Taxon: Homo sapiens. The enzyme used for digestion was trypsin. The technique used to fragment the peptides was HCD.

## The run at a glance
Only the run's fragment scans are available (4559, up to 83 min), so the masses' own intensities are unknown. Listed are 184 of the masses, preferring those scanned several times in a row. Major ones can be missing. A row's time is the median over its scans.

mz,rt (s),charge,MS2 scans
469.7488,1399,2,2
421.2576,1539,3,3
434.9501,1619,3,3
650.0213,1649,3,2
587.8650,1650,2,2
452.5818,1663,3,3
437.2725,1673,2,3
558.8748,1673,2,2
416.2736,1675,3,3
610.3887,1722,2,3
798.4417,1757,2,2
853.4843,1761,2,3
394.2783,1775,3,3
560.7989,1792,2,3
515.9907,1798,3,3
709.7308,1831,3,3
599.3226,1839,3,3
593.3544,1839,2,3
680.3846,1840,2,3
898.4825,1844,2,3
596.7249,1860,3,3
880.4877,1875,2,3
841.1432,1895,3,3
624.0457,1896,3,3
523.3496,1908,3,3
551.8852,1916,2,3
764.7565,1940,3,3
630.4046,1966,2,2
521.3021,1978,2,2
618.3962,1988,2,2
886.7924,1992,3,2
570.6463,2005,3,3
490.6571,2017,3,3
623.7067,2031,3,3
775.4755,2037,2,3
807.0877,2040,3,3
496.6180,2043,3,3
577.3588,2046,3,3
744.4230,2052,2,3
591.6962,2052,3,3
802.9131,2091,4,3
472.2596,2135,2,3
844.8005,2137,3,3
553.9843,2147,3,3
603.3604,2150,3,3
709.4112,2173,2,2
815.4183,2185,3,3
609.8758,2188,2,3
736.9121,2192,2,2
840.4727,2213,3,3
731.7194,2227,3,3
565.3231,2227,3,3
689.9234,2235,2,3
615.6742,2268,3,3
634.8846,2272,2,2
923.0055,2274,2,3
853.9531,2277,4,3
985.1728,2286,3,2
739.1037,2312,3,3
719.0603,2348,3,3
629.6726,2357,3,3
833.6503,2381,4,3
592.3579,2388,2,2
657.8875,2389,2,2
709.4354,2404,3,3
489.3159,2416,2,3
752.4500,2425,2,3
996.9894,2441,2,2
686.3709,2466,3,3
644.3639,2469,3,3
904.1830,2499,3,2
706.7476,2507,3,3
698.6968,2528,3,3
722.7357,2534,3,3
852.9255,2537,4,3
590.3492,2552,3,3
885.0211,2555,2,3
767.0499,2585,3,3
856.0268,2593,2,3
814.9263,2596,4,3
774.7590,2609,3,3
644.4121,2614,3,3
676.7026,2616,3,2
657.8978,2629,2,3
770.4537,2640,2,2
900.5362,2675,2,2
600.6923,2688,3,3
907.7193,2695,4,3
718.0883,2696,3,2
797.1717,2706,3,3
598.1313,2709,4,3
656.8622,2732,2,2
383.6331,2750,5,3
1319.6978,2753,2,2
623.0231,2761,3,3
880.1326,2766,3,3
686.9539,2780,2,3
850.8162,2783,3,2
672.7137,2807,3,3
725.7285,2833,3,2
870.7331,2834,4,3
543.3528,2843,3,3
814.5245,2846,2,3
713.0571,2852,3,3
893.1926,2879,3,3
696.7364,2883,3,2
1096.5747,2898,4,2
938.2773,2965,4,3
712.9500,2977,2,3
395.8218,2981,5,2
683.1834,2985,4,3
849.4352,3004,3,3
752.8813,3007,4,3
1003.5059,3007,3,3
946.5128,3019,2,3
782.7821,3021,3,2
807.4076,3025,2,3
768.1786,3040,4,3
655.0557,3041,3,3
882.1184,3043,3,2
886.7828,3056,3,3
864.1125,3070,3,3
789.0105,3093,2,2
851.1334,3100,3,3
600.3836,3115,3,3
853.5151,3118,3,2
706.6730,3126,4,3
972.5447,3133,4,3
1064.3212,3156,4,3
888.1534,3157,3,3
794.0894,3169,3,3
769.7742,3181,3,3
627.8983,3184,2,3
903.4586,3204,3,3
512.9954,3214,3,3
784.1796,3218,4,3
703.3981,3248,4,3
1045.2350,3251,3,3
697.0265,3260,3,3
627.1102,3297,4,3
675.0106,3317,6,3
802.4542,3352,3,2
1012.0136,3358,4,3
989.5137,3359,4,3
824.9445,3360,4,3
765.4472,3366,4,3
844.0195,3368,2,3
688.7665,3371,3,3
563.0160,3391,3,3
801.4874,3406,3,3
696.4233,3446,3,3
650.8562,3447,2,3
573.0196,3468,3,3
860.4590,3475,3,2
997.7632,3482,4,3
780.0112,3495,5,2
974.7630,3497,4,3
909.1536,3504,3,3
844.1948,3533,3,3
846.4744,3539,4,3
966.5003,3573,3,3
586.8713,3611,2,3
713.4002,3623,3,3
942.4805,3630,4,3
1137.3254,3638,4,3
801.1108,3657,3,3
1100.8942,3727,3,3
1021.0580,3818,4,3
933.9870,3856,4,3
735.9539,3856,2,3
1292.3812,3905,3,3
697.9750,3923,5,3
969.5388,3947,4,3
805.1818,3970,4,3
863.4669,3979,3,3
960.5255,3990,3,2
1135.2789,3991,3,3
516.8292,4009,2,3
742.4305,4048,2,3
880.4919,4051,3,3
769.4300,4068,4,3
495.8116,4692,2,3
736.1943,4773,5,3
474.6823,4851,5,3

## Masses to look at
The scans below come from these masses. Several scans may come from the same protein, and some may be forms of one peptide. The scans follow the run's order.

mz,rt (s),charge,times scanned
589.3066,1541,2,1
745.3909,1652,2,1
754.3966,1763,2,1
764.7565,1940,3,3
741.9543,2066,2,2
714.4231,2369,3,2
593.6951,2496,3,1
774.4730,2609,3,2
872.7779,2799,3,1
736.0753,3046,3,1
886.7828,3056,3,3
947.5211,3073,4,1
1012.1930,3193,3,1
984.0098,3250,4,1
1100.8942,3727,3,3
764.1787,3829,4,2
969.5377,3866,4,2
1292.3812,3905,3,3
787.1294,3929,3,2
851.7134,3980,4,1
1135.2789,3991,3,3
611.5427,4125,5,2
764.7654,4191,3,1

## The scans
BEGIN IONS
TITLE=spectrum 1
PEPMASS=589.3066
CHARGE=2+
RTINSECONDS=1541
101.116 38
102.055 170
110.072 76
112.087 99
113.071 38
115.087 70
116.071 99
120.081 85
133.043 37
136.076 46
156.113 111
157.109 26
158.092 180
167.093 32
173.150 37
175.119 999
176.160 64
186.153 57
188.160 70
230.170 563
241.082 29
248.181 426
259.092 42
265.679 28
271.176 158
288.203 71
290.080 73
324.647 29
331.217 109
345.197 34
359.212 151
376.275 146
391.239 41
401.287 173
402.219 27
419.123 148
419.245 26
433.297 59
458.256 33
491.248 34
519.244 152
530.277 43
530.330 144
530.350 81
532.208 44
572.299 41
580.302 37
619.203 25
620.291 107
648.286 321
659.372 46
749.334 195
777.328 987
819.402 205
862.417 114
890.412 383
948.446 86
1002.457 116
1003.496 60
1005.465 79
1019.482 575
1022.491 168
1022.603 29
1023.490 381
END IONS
Interpreted peaks: 175.119 (y1), 288.203 (y2), 401.287 (y3), 530.330 (y4), 659.372 (y5), 819.402 (y6), 359.212 (b1), 519.244 (b2), 648.286 (b3), 777.328 (b4), 890.412 (b5), 1003.496 (b6), 157.109 (y1-H2O), 158.092 (y1-NH3), 271.176 (y2-NH3), 331.217 (a1), 491.248 (a2), 620.291 (a3), 749.334 (a4), 862.417 (a5), 580.302 (precursor-H2O++), 241.082 (EE-H2O internal), 259.092 (EE internal), 290.080 (C(cam)E internal), 419.123 (C(cam)EE internal), 532.208 (C(cam)EEI internal), 102.055 (imm E), 112.087 (imm R-NH3), 133.043 (imm C(cam)), 230.170 (whole tag)
Proposed peptides:
* (tmt)-EC(cam)EEIIR | 99%

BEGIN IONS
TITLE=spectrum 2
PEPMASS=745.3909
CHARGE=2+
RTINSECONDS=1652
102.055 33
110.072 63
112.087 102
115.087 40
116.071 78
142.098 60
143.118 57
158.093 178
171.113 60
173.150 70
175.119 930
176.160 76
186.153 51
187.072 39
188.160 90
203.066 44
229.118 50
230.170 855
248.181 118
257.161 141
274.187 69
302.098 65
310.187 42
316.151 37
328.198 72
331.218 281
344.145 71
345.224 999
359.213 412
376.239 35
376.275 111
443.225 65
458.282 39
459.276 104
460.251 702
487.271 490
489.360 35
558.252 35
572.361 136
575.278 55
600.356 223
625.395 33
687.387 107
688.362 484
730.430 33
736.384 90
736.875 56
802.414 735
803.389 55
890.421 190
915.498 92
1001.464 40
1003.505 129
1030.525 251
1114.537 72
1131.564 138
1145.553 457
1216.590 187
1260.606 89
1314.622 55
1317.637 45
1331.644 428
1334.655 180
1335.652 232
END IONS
Interpreted peaks: 175.119 (y1), 274.187 (y2), 345.224 (y3), 460.251 (y4), 575.278 (y5), 688.362 (y6), 803.389 (y7), 890.421 (y8), 1003.505 (y9), 1131.564 (y10), 359.213 (b1), 487.271 (b2), 600.356 (b3), 687.387 (b4), 802.414 (b5), 915.498 (b6), 1030.525 (b7), 1145.553 (b8), 1216.590 (b9), 158.093 (y1-NH3), 257.161 (y2-NH3), 328.198 (y3-NH3), 443.225 (y4-NH3), 558.252 (y5-NH3), 1114.537 (y10-NH3), 331.218 (a1), 459.276 (a2), 572.361 (a3), 736.384 (precursor-H2O++), 736.875 (precursor-NH3++), 143.118 (AV-CO internal), 171.113 (AV internal), 187.072 (DA internal), 203.066 (SD internal), 229.118 (DI internal), 302.098 (DDA internal), 316.151 (ISD internal), 344.145 (DID internal), 102.055 (imm E), 112.087 (imm R-NH3), 230.170 (whole tag)
Proposed peptides:
* (tmt)-EQISDIDDAVR | 99%

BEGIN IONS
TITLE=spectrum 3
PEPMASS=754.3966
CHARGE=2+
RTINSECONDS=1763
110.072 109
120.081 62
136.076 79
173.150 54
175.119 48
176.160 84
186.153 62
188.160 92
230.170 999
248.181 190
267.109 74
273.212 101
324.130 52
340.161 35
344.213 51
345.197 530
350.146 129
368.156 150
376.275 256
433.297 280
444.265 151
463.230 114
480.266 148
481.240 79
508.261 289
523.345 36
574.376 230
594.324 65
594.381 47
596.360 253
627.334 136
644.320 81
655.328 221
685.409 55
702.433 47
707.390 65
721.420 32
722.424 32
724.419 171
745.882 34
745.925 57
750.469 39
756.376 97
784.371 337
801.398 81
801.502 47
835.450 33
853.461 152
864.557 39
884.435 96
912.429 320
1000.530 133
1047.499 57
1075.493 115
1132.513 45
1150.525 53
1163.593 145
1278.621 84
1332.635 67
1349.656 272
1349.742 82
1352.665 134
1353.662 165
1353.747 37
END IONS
Interpreted peaks: 376.275 (y1), 433.297 (y2), 596.360 (y3), 724.419 (y4), 853.461 (y5), 1000.530 (y6), 1163.593 (y7), 345.197 (b1), 508.261 (b2), 655.328 (b3), 784.371 (b4), 912.429 (b5), 1075.493 (b6), 1132.513 (b7), 707.390 (y4-NH3), 835.450 (y5-H2O), 480.266 (a2), 627.334 (a3), 756.376 (a4), 884.435 (a5), 1047.499 (a6), 745.882 (precursor-NH3++), 120.081 (imm F), 136.076 (imm Y), 230.170 (whole tag)
Proposed peptides:
* (tmt)-DYFEQYGK(tmt) | 99%

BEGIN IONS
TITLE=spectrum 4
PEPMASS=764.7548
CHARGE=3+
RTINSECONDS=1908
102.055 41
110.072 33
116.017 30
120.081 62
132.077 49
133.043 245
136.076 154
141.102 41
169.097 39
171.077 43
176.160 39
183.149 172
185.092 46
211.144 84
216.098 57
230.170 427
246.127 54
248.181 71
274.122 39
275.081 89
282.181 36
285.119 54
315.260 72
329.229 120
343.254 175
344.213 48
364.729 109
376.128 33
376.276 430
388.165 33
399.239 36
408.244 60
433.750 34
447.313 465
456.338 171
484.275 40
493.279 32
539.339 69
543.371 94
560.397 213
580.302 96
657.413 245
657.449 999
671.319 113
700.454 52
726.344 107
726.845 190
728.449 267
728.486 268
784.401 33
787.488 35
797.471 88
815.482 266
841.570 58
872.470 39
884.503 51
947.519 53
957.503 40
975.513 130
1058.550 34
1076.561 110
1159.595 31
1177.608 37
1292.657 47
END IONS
Interpreted peaks: 376.276 (y1), 447.313 (y2), 560.397 (y3), 657.449 (y4), 329.229 (y4++), 728.486 (y5), 841.570 (y6), 343.254 (b1), 456.338 (b2), 543.371 (b3), 657.413 (b4), 728.449 (b5), 815.482 (b6), 975.513 (b7), 1076.561 (b8), 1177.608 (b9), 797.471 (b6-H2O), 957.503 (b7-H2O), 1058.550 (b8-H2O), 1159.595 (b9-H2O), 315.260 (a1), 700.454 (a5), 787.488 (a6), 947.519 (a7), 141.102 (AP-CO internal), 169.097 (AP internal), 183.149 (PL-CO internal), 211.144 (PL internal), 216.098 (TN internal), 246.127 (C(cam)L-CO internal), 274.122 (C(cam)L internal), 275.081 (NC(cam) internal), 282.181 (LAP internal), 376.128 (TNC(cam) internal), 388.165 (NC(cam)L internal), 133.043 (imm C(cam)), 230.170 (whole tag)
Proposed peptides:
* (tmt)-IISNASC(cam)TTNC(cam)LAPLAK(tmt) | 99%

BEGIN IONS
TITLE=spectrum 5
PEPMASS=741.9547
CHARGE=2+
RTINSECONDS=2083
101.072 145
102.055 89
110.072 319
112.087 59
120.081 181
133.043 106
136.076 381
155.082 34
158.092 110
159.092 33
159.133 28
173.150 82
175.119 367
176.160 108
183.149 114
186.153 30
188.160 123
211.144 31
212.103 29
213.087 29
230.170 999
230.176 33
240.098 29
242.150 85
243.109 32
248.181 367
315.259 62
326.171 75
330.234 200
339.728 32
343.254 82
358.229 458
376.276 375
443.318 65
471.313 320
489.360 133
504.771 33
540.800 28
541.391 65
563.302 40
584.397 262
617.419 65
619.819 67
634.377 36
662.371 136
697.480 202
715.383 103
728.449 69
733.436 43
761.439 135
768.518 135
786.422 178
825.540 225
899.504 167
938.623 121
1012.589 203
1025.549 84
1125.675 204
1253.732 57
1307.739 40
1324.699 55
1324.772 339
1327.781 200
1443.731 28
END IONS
Interpreted peaks: 175.119 (y1), 786.422 (y6), 899.504 (y7), 1012.589 (y8), 1125.675 (y9), 358.229 (b1), 471.313 (b2), 584.397 (b3), 697.480 (b4), 825.540 (b5), 938.623 (b6), 158.092 (y1-NH3), 330.234 (a1), 443.318 (a2), 733.436 (precursor-NH3++), 101.072 (imm Q), 112.087 (imm R-NH3), 230.170 (whole tag)
Proposed peptides:
* (tmt)-QLLLQLNQQR | 99%

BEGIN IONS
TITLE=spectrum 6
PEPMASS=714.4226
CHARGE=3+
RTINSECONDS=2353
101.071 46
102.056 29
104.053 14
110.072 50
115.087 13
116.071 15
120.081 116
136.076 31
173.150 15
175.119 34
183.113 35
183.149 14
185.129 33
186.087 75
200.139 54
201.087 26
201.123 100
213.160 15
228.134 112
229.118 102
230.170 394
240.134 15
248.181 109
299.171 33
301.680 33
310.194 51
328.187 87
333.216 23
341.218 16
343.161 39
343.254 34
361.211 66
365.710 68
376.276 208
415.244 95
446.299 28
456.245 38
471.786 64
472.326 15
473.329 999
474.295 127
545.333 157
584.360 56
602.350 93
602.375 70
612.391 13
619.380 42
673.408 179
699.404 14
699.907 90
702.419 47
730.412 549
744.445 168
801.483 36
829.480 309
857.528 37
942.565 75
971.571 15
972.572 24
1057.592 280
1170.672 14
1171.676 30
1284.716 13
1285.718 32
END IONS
Interpreted peaks: 376.276 (y1), 473.329 (y2), 602.375 (y3), 673.408 (y4), 744.445 (y5), 857.528 (y6), 971.571 (y7), 361.211 (b1), 474.295 (b2), 545.333 (b3), 602.350 (b4), 730.412 (b5), 829.480 (b6), 942.565 (b7), 1057.592 (b8), 1170.672 (b9), 1284.716 (b10), 584.360 (y3-H2O), 333.216 (a1), 446.299 (a2), 702.419 (a5), 801.483 (a6), 185.129 (IA internal), 186.087 (GQ internal), 200.139 (QV-CO internal), 201.087 (AE internal), 201.123 (LD-CO internal), 213.160 (VL internal), 228.134 (QV internal), 229.118 (LD internal), 299.171 (NLA internal), 328.187 (VLD internal), 341.218 (QVL internal), 343.161 (DIN internal), 456.245 (QVLD internal), 101.071 (imm Q), 102.056 (imm E), 104.053 (imm M), 230.170 (whole tag)
Proposed peptides:
* (tmt)-MIAGQVLDINLAAEPK(tmt) | 99%

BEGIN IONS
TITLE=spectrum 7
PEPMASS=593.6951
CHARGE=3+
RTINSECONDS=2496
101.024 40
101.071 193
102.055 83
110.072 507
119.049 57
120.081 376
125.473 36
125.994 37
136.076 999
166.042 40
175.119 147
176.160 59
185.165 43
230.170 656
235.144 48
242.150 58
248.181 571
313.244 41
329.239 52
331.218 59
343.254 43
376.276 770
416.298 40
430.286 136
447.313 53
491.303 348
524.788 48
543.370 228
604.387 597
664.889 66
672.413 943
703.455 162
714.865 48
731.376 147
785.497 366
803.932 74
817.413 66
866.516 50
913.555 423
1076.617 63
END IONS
Interpreted peaks: 376.276 (y1), 491.303 (y2), 604.387 (y3), 703.455 (y4), 866.516 (y5), 331.218 (b1), 430.286 (b2), 543.370 (b3), 672.413 (b4), 785.497 (b5), 913.555 (b6), 1076.617 (b7), 242.150 (LQ internal), 101.071 (imm Q), 102.055 (imm E), 136.076 (imm Y), 230.170 (whole tag)
Proposed peptides:
* (tmt)-TVLELQYVLDK(tmt) | 99%

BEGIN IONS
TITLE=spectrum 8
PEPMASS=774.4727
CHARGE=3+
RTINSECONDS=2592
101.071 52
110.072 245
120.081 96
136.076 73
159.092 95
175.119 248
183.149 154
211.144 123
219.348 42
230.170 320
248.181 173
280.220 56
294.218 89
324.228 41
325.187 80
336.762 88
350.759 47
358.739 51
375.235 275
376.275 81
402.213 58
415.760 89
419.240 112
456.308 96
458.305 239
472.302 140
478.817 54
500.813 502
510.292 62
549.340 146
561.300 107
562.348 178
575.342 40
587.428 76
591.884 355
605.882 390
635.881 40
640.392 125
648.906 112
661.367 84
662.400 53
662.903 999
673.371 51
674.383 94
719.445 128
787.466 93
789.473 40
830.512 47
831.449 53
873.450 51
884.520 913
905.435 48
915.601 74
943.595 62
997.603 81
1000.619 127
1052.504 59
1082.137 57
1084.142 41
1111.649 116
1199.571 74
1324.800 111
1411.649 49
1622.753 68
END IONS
Interpreted peaks: 175.119 (y1), 375.235 (y3), 561.300 (y5), 674.383 (y6), 787.466 (y7), 884.520 (y8), 997.603 (y9), 1111.649 (y10), 587.428 (b1), 294.218 (b1++), 358.739 (b2++), 830.512 (b4), 415.760 (b4++), 943.595 (b5), 472.302 (b5++), 1000.619 (b6), 500.813 (b6++), 549.340 (b7++), 605.882 (b8++), 1324.800 (b9), 662.903 (b9++), 719.445 (b10++), 915.601 (a5), 183.149 (PL-CO internal), 211.144 (PL internal), 324.228 (IPL internal), 325.187 (PLN internal), 510.292 (PLLAD internal), 230.170 (whole tag)
Proposed peptides:
* (tmt)-K(tmt)EGGLGPLNIPLLADVTR | 99%
Probably co-isolated: (tmt)-K(tmt)IPNPDFFEDLEPFR/3 at m/z 774.76, with 419.240 (y3), 661.367 (y5), 905.435 (y7), 1052.504 (y8), 1199.571 (y9), 1411.649 (y11), 1622.753 (y13)

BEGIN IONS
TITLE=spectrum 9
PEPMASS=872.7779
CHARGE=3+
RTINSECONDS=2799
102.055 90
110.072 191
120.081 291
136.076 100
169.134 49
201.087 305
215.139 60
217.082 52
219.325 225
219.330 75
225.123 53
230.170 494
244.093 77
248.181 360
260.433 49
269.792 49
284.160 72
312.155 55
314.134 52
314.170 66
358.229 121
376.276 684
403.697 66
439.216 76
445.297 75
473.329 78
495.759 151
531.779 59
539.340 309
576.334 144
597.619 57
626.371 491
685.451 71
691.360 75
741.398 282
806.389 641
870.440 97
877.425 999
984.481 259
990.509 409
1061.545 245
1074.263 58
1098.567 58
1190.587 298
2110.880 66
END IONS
Interpreted peaks: 376.276 (y1), 539.340 (y2), 626.371 (y3), 741.398 (y4), 870.440 (y5), 984.481 (y6), 358.229 (b1), 576.334 (b3), 691.360 (b4), 806.389 (b5), 877.425 (b6), 990.509 (b7), 1061.545 (b8), 1190.587 (b9), 201.087 (AE internal), 215.139 (TL internal), 217.082 (DT internal), 244.093 (NE internal), 314.170 (IAE internal), 102.055 (imm E), 120.081 (imm F), 136.076 (imm Y), 230.170 (whole tag)
Proposed peptides:
* (tmt)-QAFDDAIAELDTLNEDSYK(tmt) | 99%

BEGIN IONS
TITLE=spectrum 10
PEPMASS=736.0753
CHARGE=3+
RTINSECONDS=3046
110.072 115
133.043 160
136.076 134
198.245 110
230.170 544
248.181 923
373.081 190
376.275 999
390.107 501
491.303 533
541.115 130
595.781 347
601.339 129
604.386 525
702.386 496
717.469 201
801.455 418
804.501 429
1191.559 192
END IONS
Interpreted peaks: 376.275 (y1), 491.303 (y2), 604.386 (y3), 717.469 (y4), 804.501 (y5), 601.339 (b3), 702.386 (b4), 801.455 (b5), 390.107 (C(cam)ND internal), 133.043 (imm C(cam)), 230.170 (whole tag)
Proposed peptides:
* (tmt)-ELETVC(cam)NDVLSLLDK(tmt) | 99%

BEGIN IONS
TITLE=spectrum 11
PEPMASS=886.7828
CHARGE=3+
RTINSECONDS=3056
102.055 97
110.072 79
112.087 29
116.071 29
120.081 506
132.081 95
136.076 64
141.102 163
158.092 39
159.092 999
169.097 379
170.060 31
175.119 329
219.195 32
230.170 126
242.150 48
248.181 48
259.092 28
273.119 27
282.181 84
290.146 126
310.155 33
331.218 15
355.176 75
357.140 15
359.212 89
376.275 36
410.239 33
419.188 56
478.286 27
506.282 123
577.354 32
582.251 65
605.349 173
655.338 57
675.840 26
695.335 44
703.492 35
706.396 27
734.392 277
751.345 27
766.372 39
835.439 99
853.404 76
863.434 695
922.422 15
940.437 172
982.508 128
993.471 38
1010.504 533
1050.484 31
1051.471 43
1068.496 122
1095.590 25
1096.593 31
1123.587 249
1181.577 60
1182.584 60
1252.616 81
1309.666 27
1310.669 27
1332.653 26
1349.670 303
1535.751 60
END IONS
Interpreted peaks: 175.119 (y1), 290.146 (y2), 419.188 (y3), 582.251 (y4), 695.335 (y5), 766.372 (y6), 853.404 (y7), 940.437 (y8), 1068.496 (y9), 1181.577 (y10), 1252.616 (y11), 1349.670 (y12), 1535.751 (y13), 359.212 (b1), 506.282 (b2), 605.349 (b3), 734.392 (b4), 863.434 (b5), 1010.504 (b6), 1123.587 (b7), 1309.666 (b8), 158.092 (y1-NH3), 273.119 (y2-NH3), 922.422 (y8-H2O), 1050.484 (y9-H2O), 1051.471 (y9-NH3), 1332.653 (y12-NH3), 331.218 (a1), 478.286 (a2), 577.354 (a3), 706.396 (a4), 835.439 (a5), 982.508 (a6), 1095.590 (a7), 141.102 (PA-CO internal), 169.097 (PA internal), 242.150 (IQ internal), 259.092 (EE internal), 282.181 (PAI internal), 355.176 (WPA internal), 410.239 (PAIQ internal), 102.055 (imm E), 112.087 (imm R-NH3), 120.081 (imm F), 136.076 (imm Y), 159.092 (imm W), 230.170 (whole tag), 1096.593 (a7 13C), 1182.584 (y10 13C), 1310.669 (b8 13C)
Proposed peptides:
* (tmt)-EFVEEFIWPAIQSSALYEDR | 99%

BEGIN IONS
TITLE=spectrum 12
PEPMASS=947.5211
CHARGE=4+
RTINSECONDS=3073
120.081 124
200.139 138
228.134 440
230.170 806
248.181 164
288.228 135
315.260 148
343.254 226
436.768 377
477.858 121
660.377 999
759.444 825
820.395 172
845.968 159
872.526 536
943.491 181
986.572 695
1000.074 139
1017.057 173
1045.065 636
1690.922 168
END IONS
Interpreted peaks: 820.395 (y8), 1690.922 (y14), 845.968 (y14++), 1045.065 (y18++), 660.377 (b4), 759.444 (b5), 872.526 (b6), 986.572 (b7), 200.139 (IN-CO internal), 228.134 (IN internal), 230.170 (whole tag)
Proposed peptides:
* (tmt)-TITDVINIGIGGSDLGPLMVTEALK(tmt)PYSSGGPR | 60%

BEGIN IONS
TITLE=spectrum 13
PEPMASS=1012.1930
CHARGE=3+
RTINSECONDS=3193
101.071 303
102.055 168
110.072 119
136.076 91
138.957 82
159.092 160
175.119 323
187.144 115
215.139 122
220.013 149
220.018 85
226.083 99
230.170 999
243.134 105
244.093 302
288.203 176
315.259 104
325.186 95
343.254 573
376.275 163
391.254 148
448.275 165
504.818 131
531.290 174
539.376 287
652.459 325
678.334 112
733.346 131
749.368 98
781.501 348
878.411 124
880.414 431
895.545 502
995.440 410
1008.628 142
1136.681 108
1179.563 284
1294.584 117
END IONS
Interpreted peaks: 175.119 (y1), 288.203 (y2), 531.290 (y4), 733.346 (y6), 880.414 (y7), 995.440 (y8), 1179.563 (y10), 1294.584 (y11), 343.254 (b1), 539.376 (b3), 652.459 (b4), 781.501 (b5), 895.545 (b6), 1008.628 (b7), 1136.681 (b9), 315.259 (a1), 187.144 (TL-CO internal), 215.139 (TL internal), 226.083 (EN-H2O internal), 243.134 (IE internal), 244.093 (EN internal), 101.071 (imm Q), 102.055 (imm E), 230.170 (whole tag)
Proposed peptides:
* (tmt)-IPVIENLGATLDQFDAIDFSDNEIR | 99%

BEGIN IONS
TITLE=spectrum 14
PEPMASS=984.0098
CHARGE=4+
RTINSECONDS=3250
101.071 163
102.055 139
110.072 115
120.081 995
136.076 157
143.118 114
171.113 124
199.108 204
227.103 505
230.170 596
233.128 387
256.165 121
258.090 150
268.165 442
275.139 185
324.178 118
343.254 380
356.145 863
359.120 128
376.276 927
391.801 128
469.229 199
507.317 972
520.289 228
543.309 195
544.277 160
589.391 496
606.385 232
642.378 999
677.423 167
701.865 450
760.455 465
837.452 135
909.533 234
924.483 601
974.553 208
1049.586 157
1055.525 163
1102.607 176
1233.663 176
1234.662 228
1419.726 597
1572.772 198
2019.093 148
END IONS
Interpreted peaks: 376.276 (y1), 507.317 (y2), 606.385 (y3), 677.423 (y4), 837.452 (y5), 924.483 (y6), 1055.525 (y7), 1572.772 (y12), 343.254 (b1), 589.391 (b3), 760.455 (b5), 974.553 (b7), 1102.607 (b9), 1419.726 (b12), 143.118 (AV-CO internal), 171.113 (AV internal), 199.108 (TP internal), 227.103 (PE internal), 256.165 (LAA internal), 356.145 (PEE internal), 359.120 (DGAD internal), 469.229 (PEEL internal), 102.055 (imm E), 120.081 (imm F), 136.076 (imm Y), 230.170 (whole tag)
Proposed peptides:
* (tmt)-IFVGNVDGADTTPEELAALFAPYGTVMSC(cam)AVMK(tmt) | 90%

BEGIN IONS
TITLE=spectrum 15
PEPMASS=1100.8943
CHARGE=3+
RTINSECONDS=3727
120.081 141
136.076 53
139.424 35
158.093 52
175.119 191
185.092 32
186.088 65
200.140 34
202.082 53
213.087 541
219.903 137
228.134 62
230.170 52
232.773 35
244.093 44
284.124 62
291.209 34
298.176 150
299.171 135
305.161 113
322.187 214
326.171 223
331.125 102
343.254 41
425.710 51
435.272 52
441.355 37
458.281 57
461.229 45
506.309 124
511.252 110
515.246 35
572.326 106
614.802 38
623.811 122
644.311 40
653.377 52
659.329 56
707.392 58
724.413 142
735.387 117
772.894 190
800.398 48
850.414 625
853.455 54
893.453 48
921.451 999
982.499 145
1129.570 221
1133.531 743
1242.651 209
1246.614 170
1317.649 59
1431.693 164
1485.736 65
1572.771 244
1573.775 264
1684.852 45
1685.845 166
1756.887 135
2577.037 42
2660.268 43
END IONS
Interpreted peaks: 175.119 (y1), 322.187 (y2), 435.272 (y3), 506.309 (y4), 653.377 (y5), 724.413 (y6), 853.455 (y7), 982.499 (y8), 1129.570 (y9), 1242.651 (y10), 1485.736 (y12), 1572.771 (y13), 1685.845 (y14), 1756.887 (y15), 343.254 (b1), 458.281 (b2), 572.326 (b3), 735.387 (b4), 850.414 (b5), 921.451 (b6), 1133.531 (b8), 1246.614 (b9), 1317.649 (b10), 1431.693 (b11), 158.093 (y1-NH3), 305.161 (y2-NH3), 707.392 (y6-NH3), 893.453 (a6), 185.092 (PD-CO internal), 186.088 (AN internal), 200.140 (NI-CO internal), 202.082 (SN internal), 213.087 (PD internal), 228.134 (NI internal), 244.093 (NE internal), 284.124 (DAP internal), 299.171 (IAN internal), 326.171 (PDI internal), 331.125 (SNE internal), 511.252 (PDIAN internal), 120.081 (imm F), 136.076 (imm Y), 230.170 (whole tag), 1573.775 (y13 13C)
Proposed peptides:
* (tmt)-LDNYDAPDIANIAISNELFEEAFAIFR | 99%

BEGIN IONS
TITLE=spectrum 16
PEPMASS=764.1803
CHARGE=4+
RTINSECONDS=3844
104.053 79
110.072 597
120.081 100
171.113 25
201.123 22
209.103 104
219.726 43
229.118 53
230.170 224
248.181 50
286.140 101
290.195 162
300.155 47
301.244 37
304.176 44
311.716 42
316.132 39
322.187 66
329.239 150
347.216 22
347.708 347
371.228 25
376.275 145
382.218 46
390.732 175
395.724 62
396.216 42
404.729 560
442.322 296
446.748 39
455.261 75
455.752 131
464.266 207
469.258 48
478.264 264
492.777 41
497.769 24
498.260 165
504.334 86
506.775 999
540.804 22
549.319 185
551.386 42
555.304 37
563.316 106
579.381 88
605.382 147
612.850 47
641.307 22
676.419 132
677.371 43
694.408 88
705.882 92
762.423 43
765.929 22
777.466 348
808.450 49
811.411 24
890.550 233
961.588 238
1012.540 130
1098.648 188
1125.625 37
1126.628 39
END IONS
Interpreted peaks: 376.275 (y1), 504.334 (y2), 605.382 (y3), 676.419 (y4), 777.466 (y5), 890.550 (y6), 961.588 (y7), 1098.648 (y8), 765.929 (y12++), 329.239 (b1), 442.322 (b2), 579.381 (b3), 290.195 (b3++), 694.408 (b4), 347.708 (b4++), 808.450 (b5), 404.729 (b5++), 478.264 (b6++), 1012.540 (b7), 506.775 (b7++), 1125.625 (b8), 563.316 (b8++), 612.850 (b9++), 677.371 (b10++), 705.882 (b11++), 762.423 (b12++), 395.724 (b5-H2O++), 396.216 (b5-NH3++), 469.258 (b6-H2O++), 497.769 (b7-H2O++), 498.260 (b7-NH3++), 301.244 (a1), 551.386 (a3), 171.113 (GI internal), 201.123 (TV internal), 209.103 (HA internal), 229.118 (VE internal), 286.140 (VEG internal), 300.155 (EGL internal), 322.187 (HAI internal), 104.053 (imm M), 110.072 (imm H), 120.081 (imm F), 230.170 (whole tag), 1126.628 (b8 13C)
Proposed peptides:
* (tmt)-VIHDNFGIVEGLMTTVHAITATQK(tmt) | 99%

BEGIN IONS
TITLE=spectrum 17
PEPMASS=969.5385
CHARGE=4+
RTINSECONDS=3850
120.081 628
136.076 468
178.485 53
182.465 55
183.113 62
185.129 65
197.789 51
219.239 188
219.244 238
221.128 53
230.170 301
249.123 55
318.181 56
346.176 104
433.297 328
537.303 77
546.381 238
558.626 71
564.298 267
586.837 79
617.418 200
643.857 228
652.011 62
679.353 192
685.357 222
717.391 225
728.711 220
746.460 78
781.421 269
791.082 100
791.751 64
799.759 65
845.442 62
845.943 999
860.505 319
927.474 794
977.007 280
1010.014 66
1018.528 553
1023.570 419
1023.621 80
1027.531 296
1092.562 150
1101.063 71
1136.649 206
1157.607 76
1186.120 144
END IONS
Interpreted peaks: 433.297 (y2), 546.381 (y3), 617.418 (y4), 746.460 (y5), 860.505 (y6), 1023.570 (y7), 1136.649 (y8), 537.303 (b5++), 586.837 (b6++), 643.857 (b7++), 717.391 (b8++), 781.421 (b9++), 845.943 (b10++), 927.474 (b11++), 977.007 (b12++), 1027.531 (b13++), 1101.063 (b14++), 1157.607 (b15++), 1186.120 (b16++), 1018.528 (b13-H2O++), 1092.562 (b14-NH3++), 185.129 (AL internal), 221.128 (TF-CO internal), 249.123 (TF internal), 318.181 (FLG internal), 120.081 (imm F), 136.076 (imm Y), 230.170 (whole tag)
Proposed peptides:
* (tmt)-NK(tmt)DQEVNFQEYVTFLGALALIYNEALK(tmt)G | 99%

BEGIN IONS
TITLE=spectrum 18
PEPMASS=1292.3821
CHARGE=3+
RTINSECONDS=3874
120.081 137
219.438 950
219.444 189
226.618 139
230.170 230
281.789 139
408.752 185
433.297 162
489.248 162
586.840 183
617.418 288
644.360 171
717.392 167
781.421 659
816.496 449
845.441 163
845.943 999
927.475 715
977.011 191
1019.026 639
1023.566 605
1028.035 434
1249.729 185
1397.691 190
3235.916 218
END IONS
The same neutral mass as scan 17, in a different charge state and at about the same time. Recurring here: scan 17's b8++, b9++, b10++, b11++, b12++, y2, y4 and y7.
Interpreted peaks: 433.297 (y2), 617.418 (y4), 1023.566 (y7), 1249.729 (y9), 816.496 (b3), 408.752 (b3++), 586.840 (b6++), 717.392 (b8++), 781.421 (b9++), 845.943 (b10++), 927.475 (b11++), 977.011 (b12++), 1019.026 (b13-NH3++), 489.248 (VNFQ internal), 120.081 (imm F), 230.170 (whole tag)
Proposed peptides:
* (tmt)-NK(tmt)DQEVNFQEYVTFLGALALIYNEALK(tmt)G | 90%

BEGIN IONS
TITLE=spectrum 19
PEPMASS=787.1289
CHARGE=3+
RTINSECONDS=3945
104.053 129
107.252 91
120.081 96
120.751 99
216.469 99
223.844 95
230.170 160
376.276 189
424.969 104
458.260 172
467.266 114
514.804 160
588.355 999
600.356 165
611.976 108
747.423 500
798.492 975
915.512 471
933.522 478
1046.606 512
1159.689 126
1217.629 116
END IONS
Interpreted peaks: 376.276 (y1), 588.355 (y3), 798.492 (y5), 600.356 (b3), 747.423 (b4), 933.522 (b6), 1046.606 (b7), 1159.689 (b8), 915.512 (b6-H2O), 104.053 (imm M), 120.081 (imm F), 230.170 (whole tag)
Proposed peptides:
* (tmt)-LEQFVSILMASIPLPDK(tmt) | 99%

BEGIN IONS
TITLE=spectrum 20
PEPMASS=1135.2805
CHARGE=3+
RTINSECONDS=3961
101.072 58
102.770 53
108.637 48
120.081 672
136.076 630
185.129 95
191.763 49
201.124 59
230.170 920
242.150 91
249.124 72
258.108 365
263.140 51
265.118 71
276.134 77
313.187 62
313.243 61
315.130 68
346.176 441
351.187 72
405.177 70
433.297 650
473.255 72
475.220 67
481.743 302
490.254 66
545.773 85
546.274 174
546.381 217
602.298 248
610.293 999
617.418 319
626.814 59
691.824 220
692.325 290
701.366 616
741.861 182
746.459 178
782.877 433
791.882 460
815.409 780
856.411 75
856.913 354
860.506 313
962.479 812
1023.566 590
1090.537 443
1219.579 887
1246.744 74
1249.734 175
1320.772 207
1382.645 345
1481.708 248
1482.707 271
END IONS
Compared with scan 18, this peptide measures about 471.30 Da lighter. The peaks in common include that scan's y2, y4, y7 and y9.
Interpreted peaks: 433.297 (y2), 546.381 (y3), 617.418 (y4), 746.459 (y5), 860.506 (y6), 1023.566 (y7), 1249.734 (y9), 1320.772 (y10), 473.255 (b2), 602.298 (b3), 701.366 (b4), 815.409 (b5), 962.479 (b6), 1090.537 (b7), 1219.579 (b8), 1382.645 (b9), 1481.708 (b10), 185.129 (AL internal), 201.124 (VT internal), 242.150 (LGA internal), 249.124 (TF internal), 258.108 (QE internal), 263.140 (YV internal), 276.134 (FQ internal), 313.187 (GALA internal), 315.130 (NEA internal), 405.177 (FQE internal), 101.072 (imm Q), 120.081 (imm F), 136.076 (imm Y), 230.170 (whole tag), 1482.707 (b10 13C)
Proposed peptides:
* (tmt)-DQEVNFQEYVTFLGALALIYNEALK(tmt)G | 99%

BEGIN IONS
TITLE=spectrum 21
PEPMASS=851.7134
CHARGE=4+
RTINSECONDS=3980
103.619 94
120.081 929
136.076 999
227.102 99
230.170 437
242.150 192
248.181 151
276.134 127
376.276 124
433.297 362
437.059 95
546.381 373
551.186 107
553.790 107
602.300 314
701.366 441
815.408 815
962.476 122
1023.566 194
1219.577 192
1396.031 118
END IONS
The same neutral mass as scan 20, at another charge and at about the same time. Shared peaks include that scan's b3, b4, b5, b6, b8, y2, y3 and y7.
Interpreted peaks: 433.297 (y2), 546.381 (y3), 1023.566 (y7), 602.300 (b3), 701.366 (b4), 815.408 (b5), 962.476 (b6), 1219.577 (b8), 242.150 (LGA internal), 276.134 (FQ internal), 120.081 (imm F), 136.076 (imm Y), 230.170 (whole tag)
Proposed peptides:
* (tmt)-DQEVNFQEYVTFLGALALIYNEALK(tmt)G | 90%

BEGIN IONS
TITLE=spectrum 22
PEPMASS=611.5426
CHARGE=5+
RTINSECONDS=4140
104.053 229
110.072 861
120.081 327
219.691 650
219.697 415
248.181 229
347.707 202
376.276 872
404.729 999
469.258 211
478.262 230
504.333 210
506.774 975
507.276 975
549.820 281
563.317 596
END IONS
Same neutral mass as scan 16, at another charge, but 5 min later. Shared peaks include scan 16's b4++, b5++, b6++, b7++, b8++, y1 and y2.
Interpreted peaks: 376.276 (y1), 504.333 (y2), 347.707 (b4++), 404.729 (b5++), 478.262 (b6++), 506.774 (b7++), 563.317 (b8++), 469.258 (b6-H2O++), 104.053 (imm M), 110.072 (imm H), 120.081 (imm F), 507.276 (b7++ 13C)
Proposed peptides:
* (tmt)-VIHDNFGIVEGLMTTVHAITATQK(tmt) | 90%

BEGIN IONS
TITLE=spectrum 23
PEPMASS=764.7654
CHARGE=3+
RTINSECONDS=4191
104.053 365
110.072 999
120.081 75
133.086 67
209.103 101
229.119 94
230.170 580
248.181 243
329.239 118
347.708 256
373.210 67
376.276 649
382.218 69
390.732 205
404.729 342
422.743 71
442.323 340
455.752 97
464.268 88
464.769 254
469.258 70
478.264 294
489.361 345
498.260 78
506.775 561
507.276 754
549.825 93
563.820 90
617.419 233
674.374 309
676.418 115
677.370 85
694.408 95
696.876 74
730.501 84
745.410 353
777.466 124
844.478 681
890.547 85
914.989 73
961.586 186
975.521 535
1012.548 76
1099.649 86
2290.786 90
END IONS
Interpreted peaks: 376.276 (y1), 489.361 (y2), 617.419 (y3), 730.501 (y4), 674.374 (b4), 745.410 (b5), 844.478 (b6), 975.521 (b7), 104.053 (imm M), 230.170 (whole tag)
Proposed peptides:
* (tmt)-MVVDAVMMLDDLLQLK(tmt) | 98%
Probably co-isolated: (tmt)-VIHDNFGIVEGLMTTVHAITATQK(tmt)/4 at m/z 764.18, with 442.323 (b2), 676.418 (y4), 694.408 (b4), 777.466 (y5), 890.547 (y6), 961.586 (y7), 1012.548 (b7)

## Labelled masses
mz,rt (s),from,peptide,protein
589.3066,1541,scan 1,(tmt)-EC(cam)EEIIR,FGB
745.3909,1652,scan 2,(tmt)-EQISDIDDAVR,SUB1
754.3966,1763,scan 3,(tmt)-DYFEQYGK(tmt),HNRNPA1 (or a close relative)
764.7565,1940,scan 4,(tmt)-IISNASC(cam)TTNC(cam)LAPLAK(tmt),GAPDH
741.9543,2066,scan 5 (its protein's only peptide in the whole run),(tmt)-QLLLQLNQQR,HIC2 (rests on one peptide)
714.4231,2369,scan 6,(tmt)-MIAGQVLDINLAAEPK(tmt),HNRNPC
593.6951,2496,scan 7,(tmt)-TVLELQYVLDK(tmt),CAPRIN1
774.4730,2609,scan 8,(tmt)-K(tmt)EGGLGPLNIPLLADVTR,PRDX2
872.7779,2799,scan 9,(tmt)-QAFDDAIAELDTLNEDSYK(tmt),YWHAH
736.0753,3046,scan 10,(tmt)-ELETVC(cam)NDVLSLLDK(tmt),YWHAH
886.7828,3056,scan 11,(tmt)-EFVEEFIWPAIQSSALYEDR,ASS1
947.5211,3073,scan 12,(tmt)-TITDVINIGIGGSDLGPLMVTEALK(tmt)PYSSGGPR (uncertain),"GPI, if the peptide is right"
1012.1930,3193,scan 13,(tmt)-IPVIENLGATLDQFDAIDFSDNEIR,SNRPA1
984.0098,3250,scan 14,(tmt)-IFVGNVDGADTTPEELAALFAPYGTVMSC(cam)AVMK(tmt),RBM14
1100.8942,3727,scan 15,(tmt)-LDNYDAPDIANIAISNELFEEAFAIFR,CLTC
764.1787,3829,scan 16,(tmt)-VIHDNFGIVEGLMTTVHAITATQK(tmt),GAPDH
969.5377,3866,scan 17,(tmt)-NK(tmt)DQEVNFQEYVTFLGALALIYNEALK(tmt)G,S100A6
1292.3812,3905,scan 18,(tmt)-NK(tmt)DQEVNFQEYVTFLGALALIYNEALK(tmt)G,S100A6
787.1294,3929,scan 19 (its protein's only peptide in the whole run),(tmt)-LEQFVSILMASIPLPDK(tmt),PNP (rests on one peptide)
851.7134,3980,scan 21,(tmt)-DQEVNFQEYVTFLGALALIYNEALK(tmt)G,S100A6
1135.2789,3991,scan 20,(tmt)-DQEVNFQEYVTFLGALALIYNEALK(tmt)G,S100A6
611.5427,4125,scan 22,(tmt)-VIHDNFGIVEGLMTTVHAITATQK(tmt),GAPDH
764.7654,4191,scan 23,(tmt)-MVVDAVMMLDDLLQLK(tmt),CCT7

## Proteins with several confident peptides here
- Scans 4, 16 and 22: 2 peptides of Glyceraldehyde-3-phosphate dehydrogenase (GAPDH, P04406). These scans cover residues 146-186 of its 335 residues.
- Scans 9 and 10: 2 peptides of 14-3-3 protein eta (YWHAH, Q04917). These scans cover residues 92-106 and 199-217 of its 246 residues.
- Scans 17, 18, 20 and 21: 2 peptides of Protein S100-A6 (S100A6, P06703). These scans cover residues 63-90 of its 90 residues.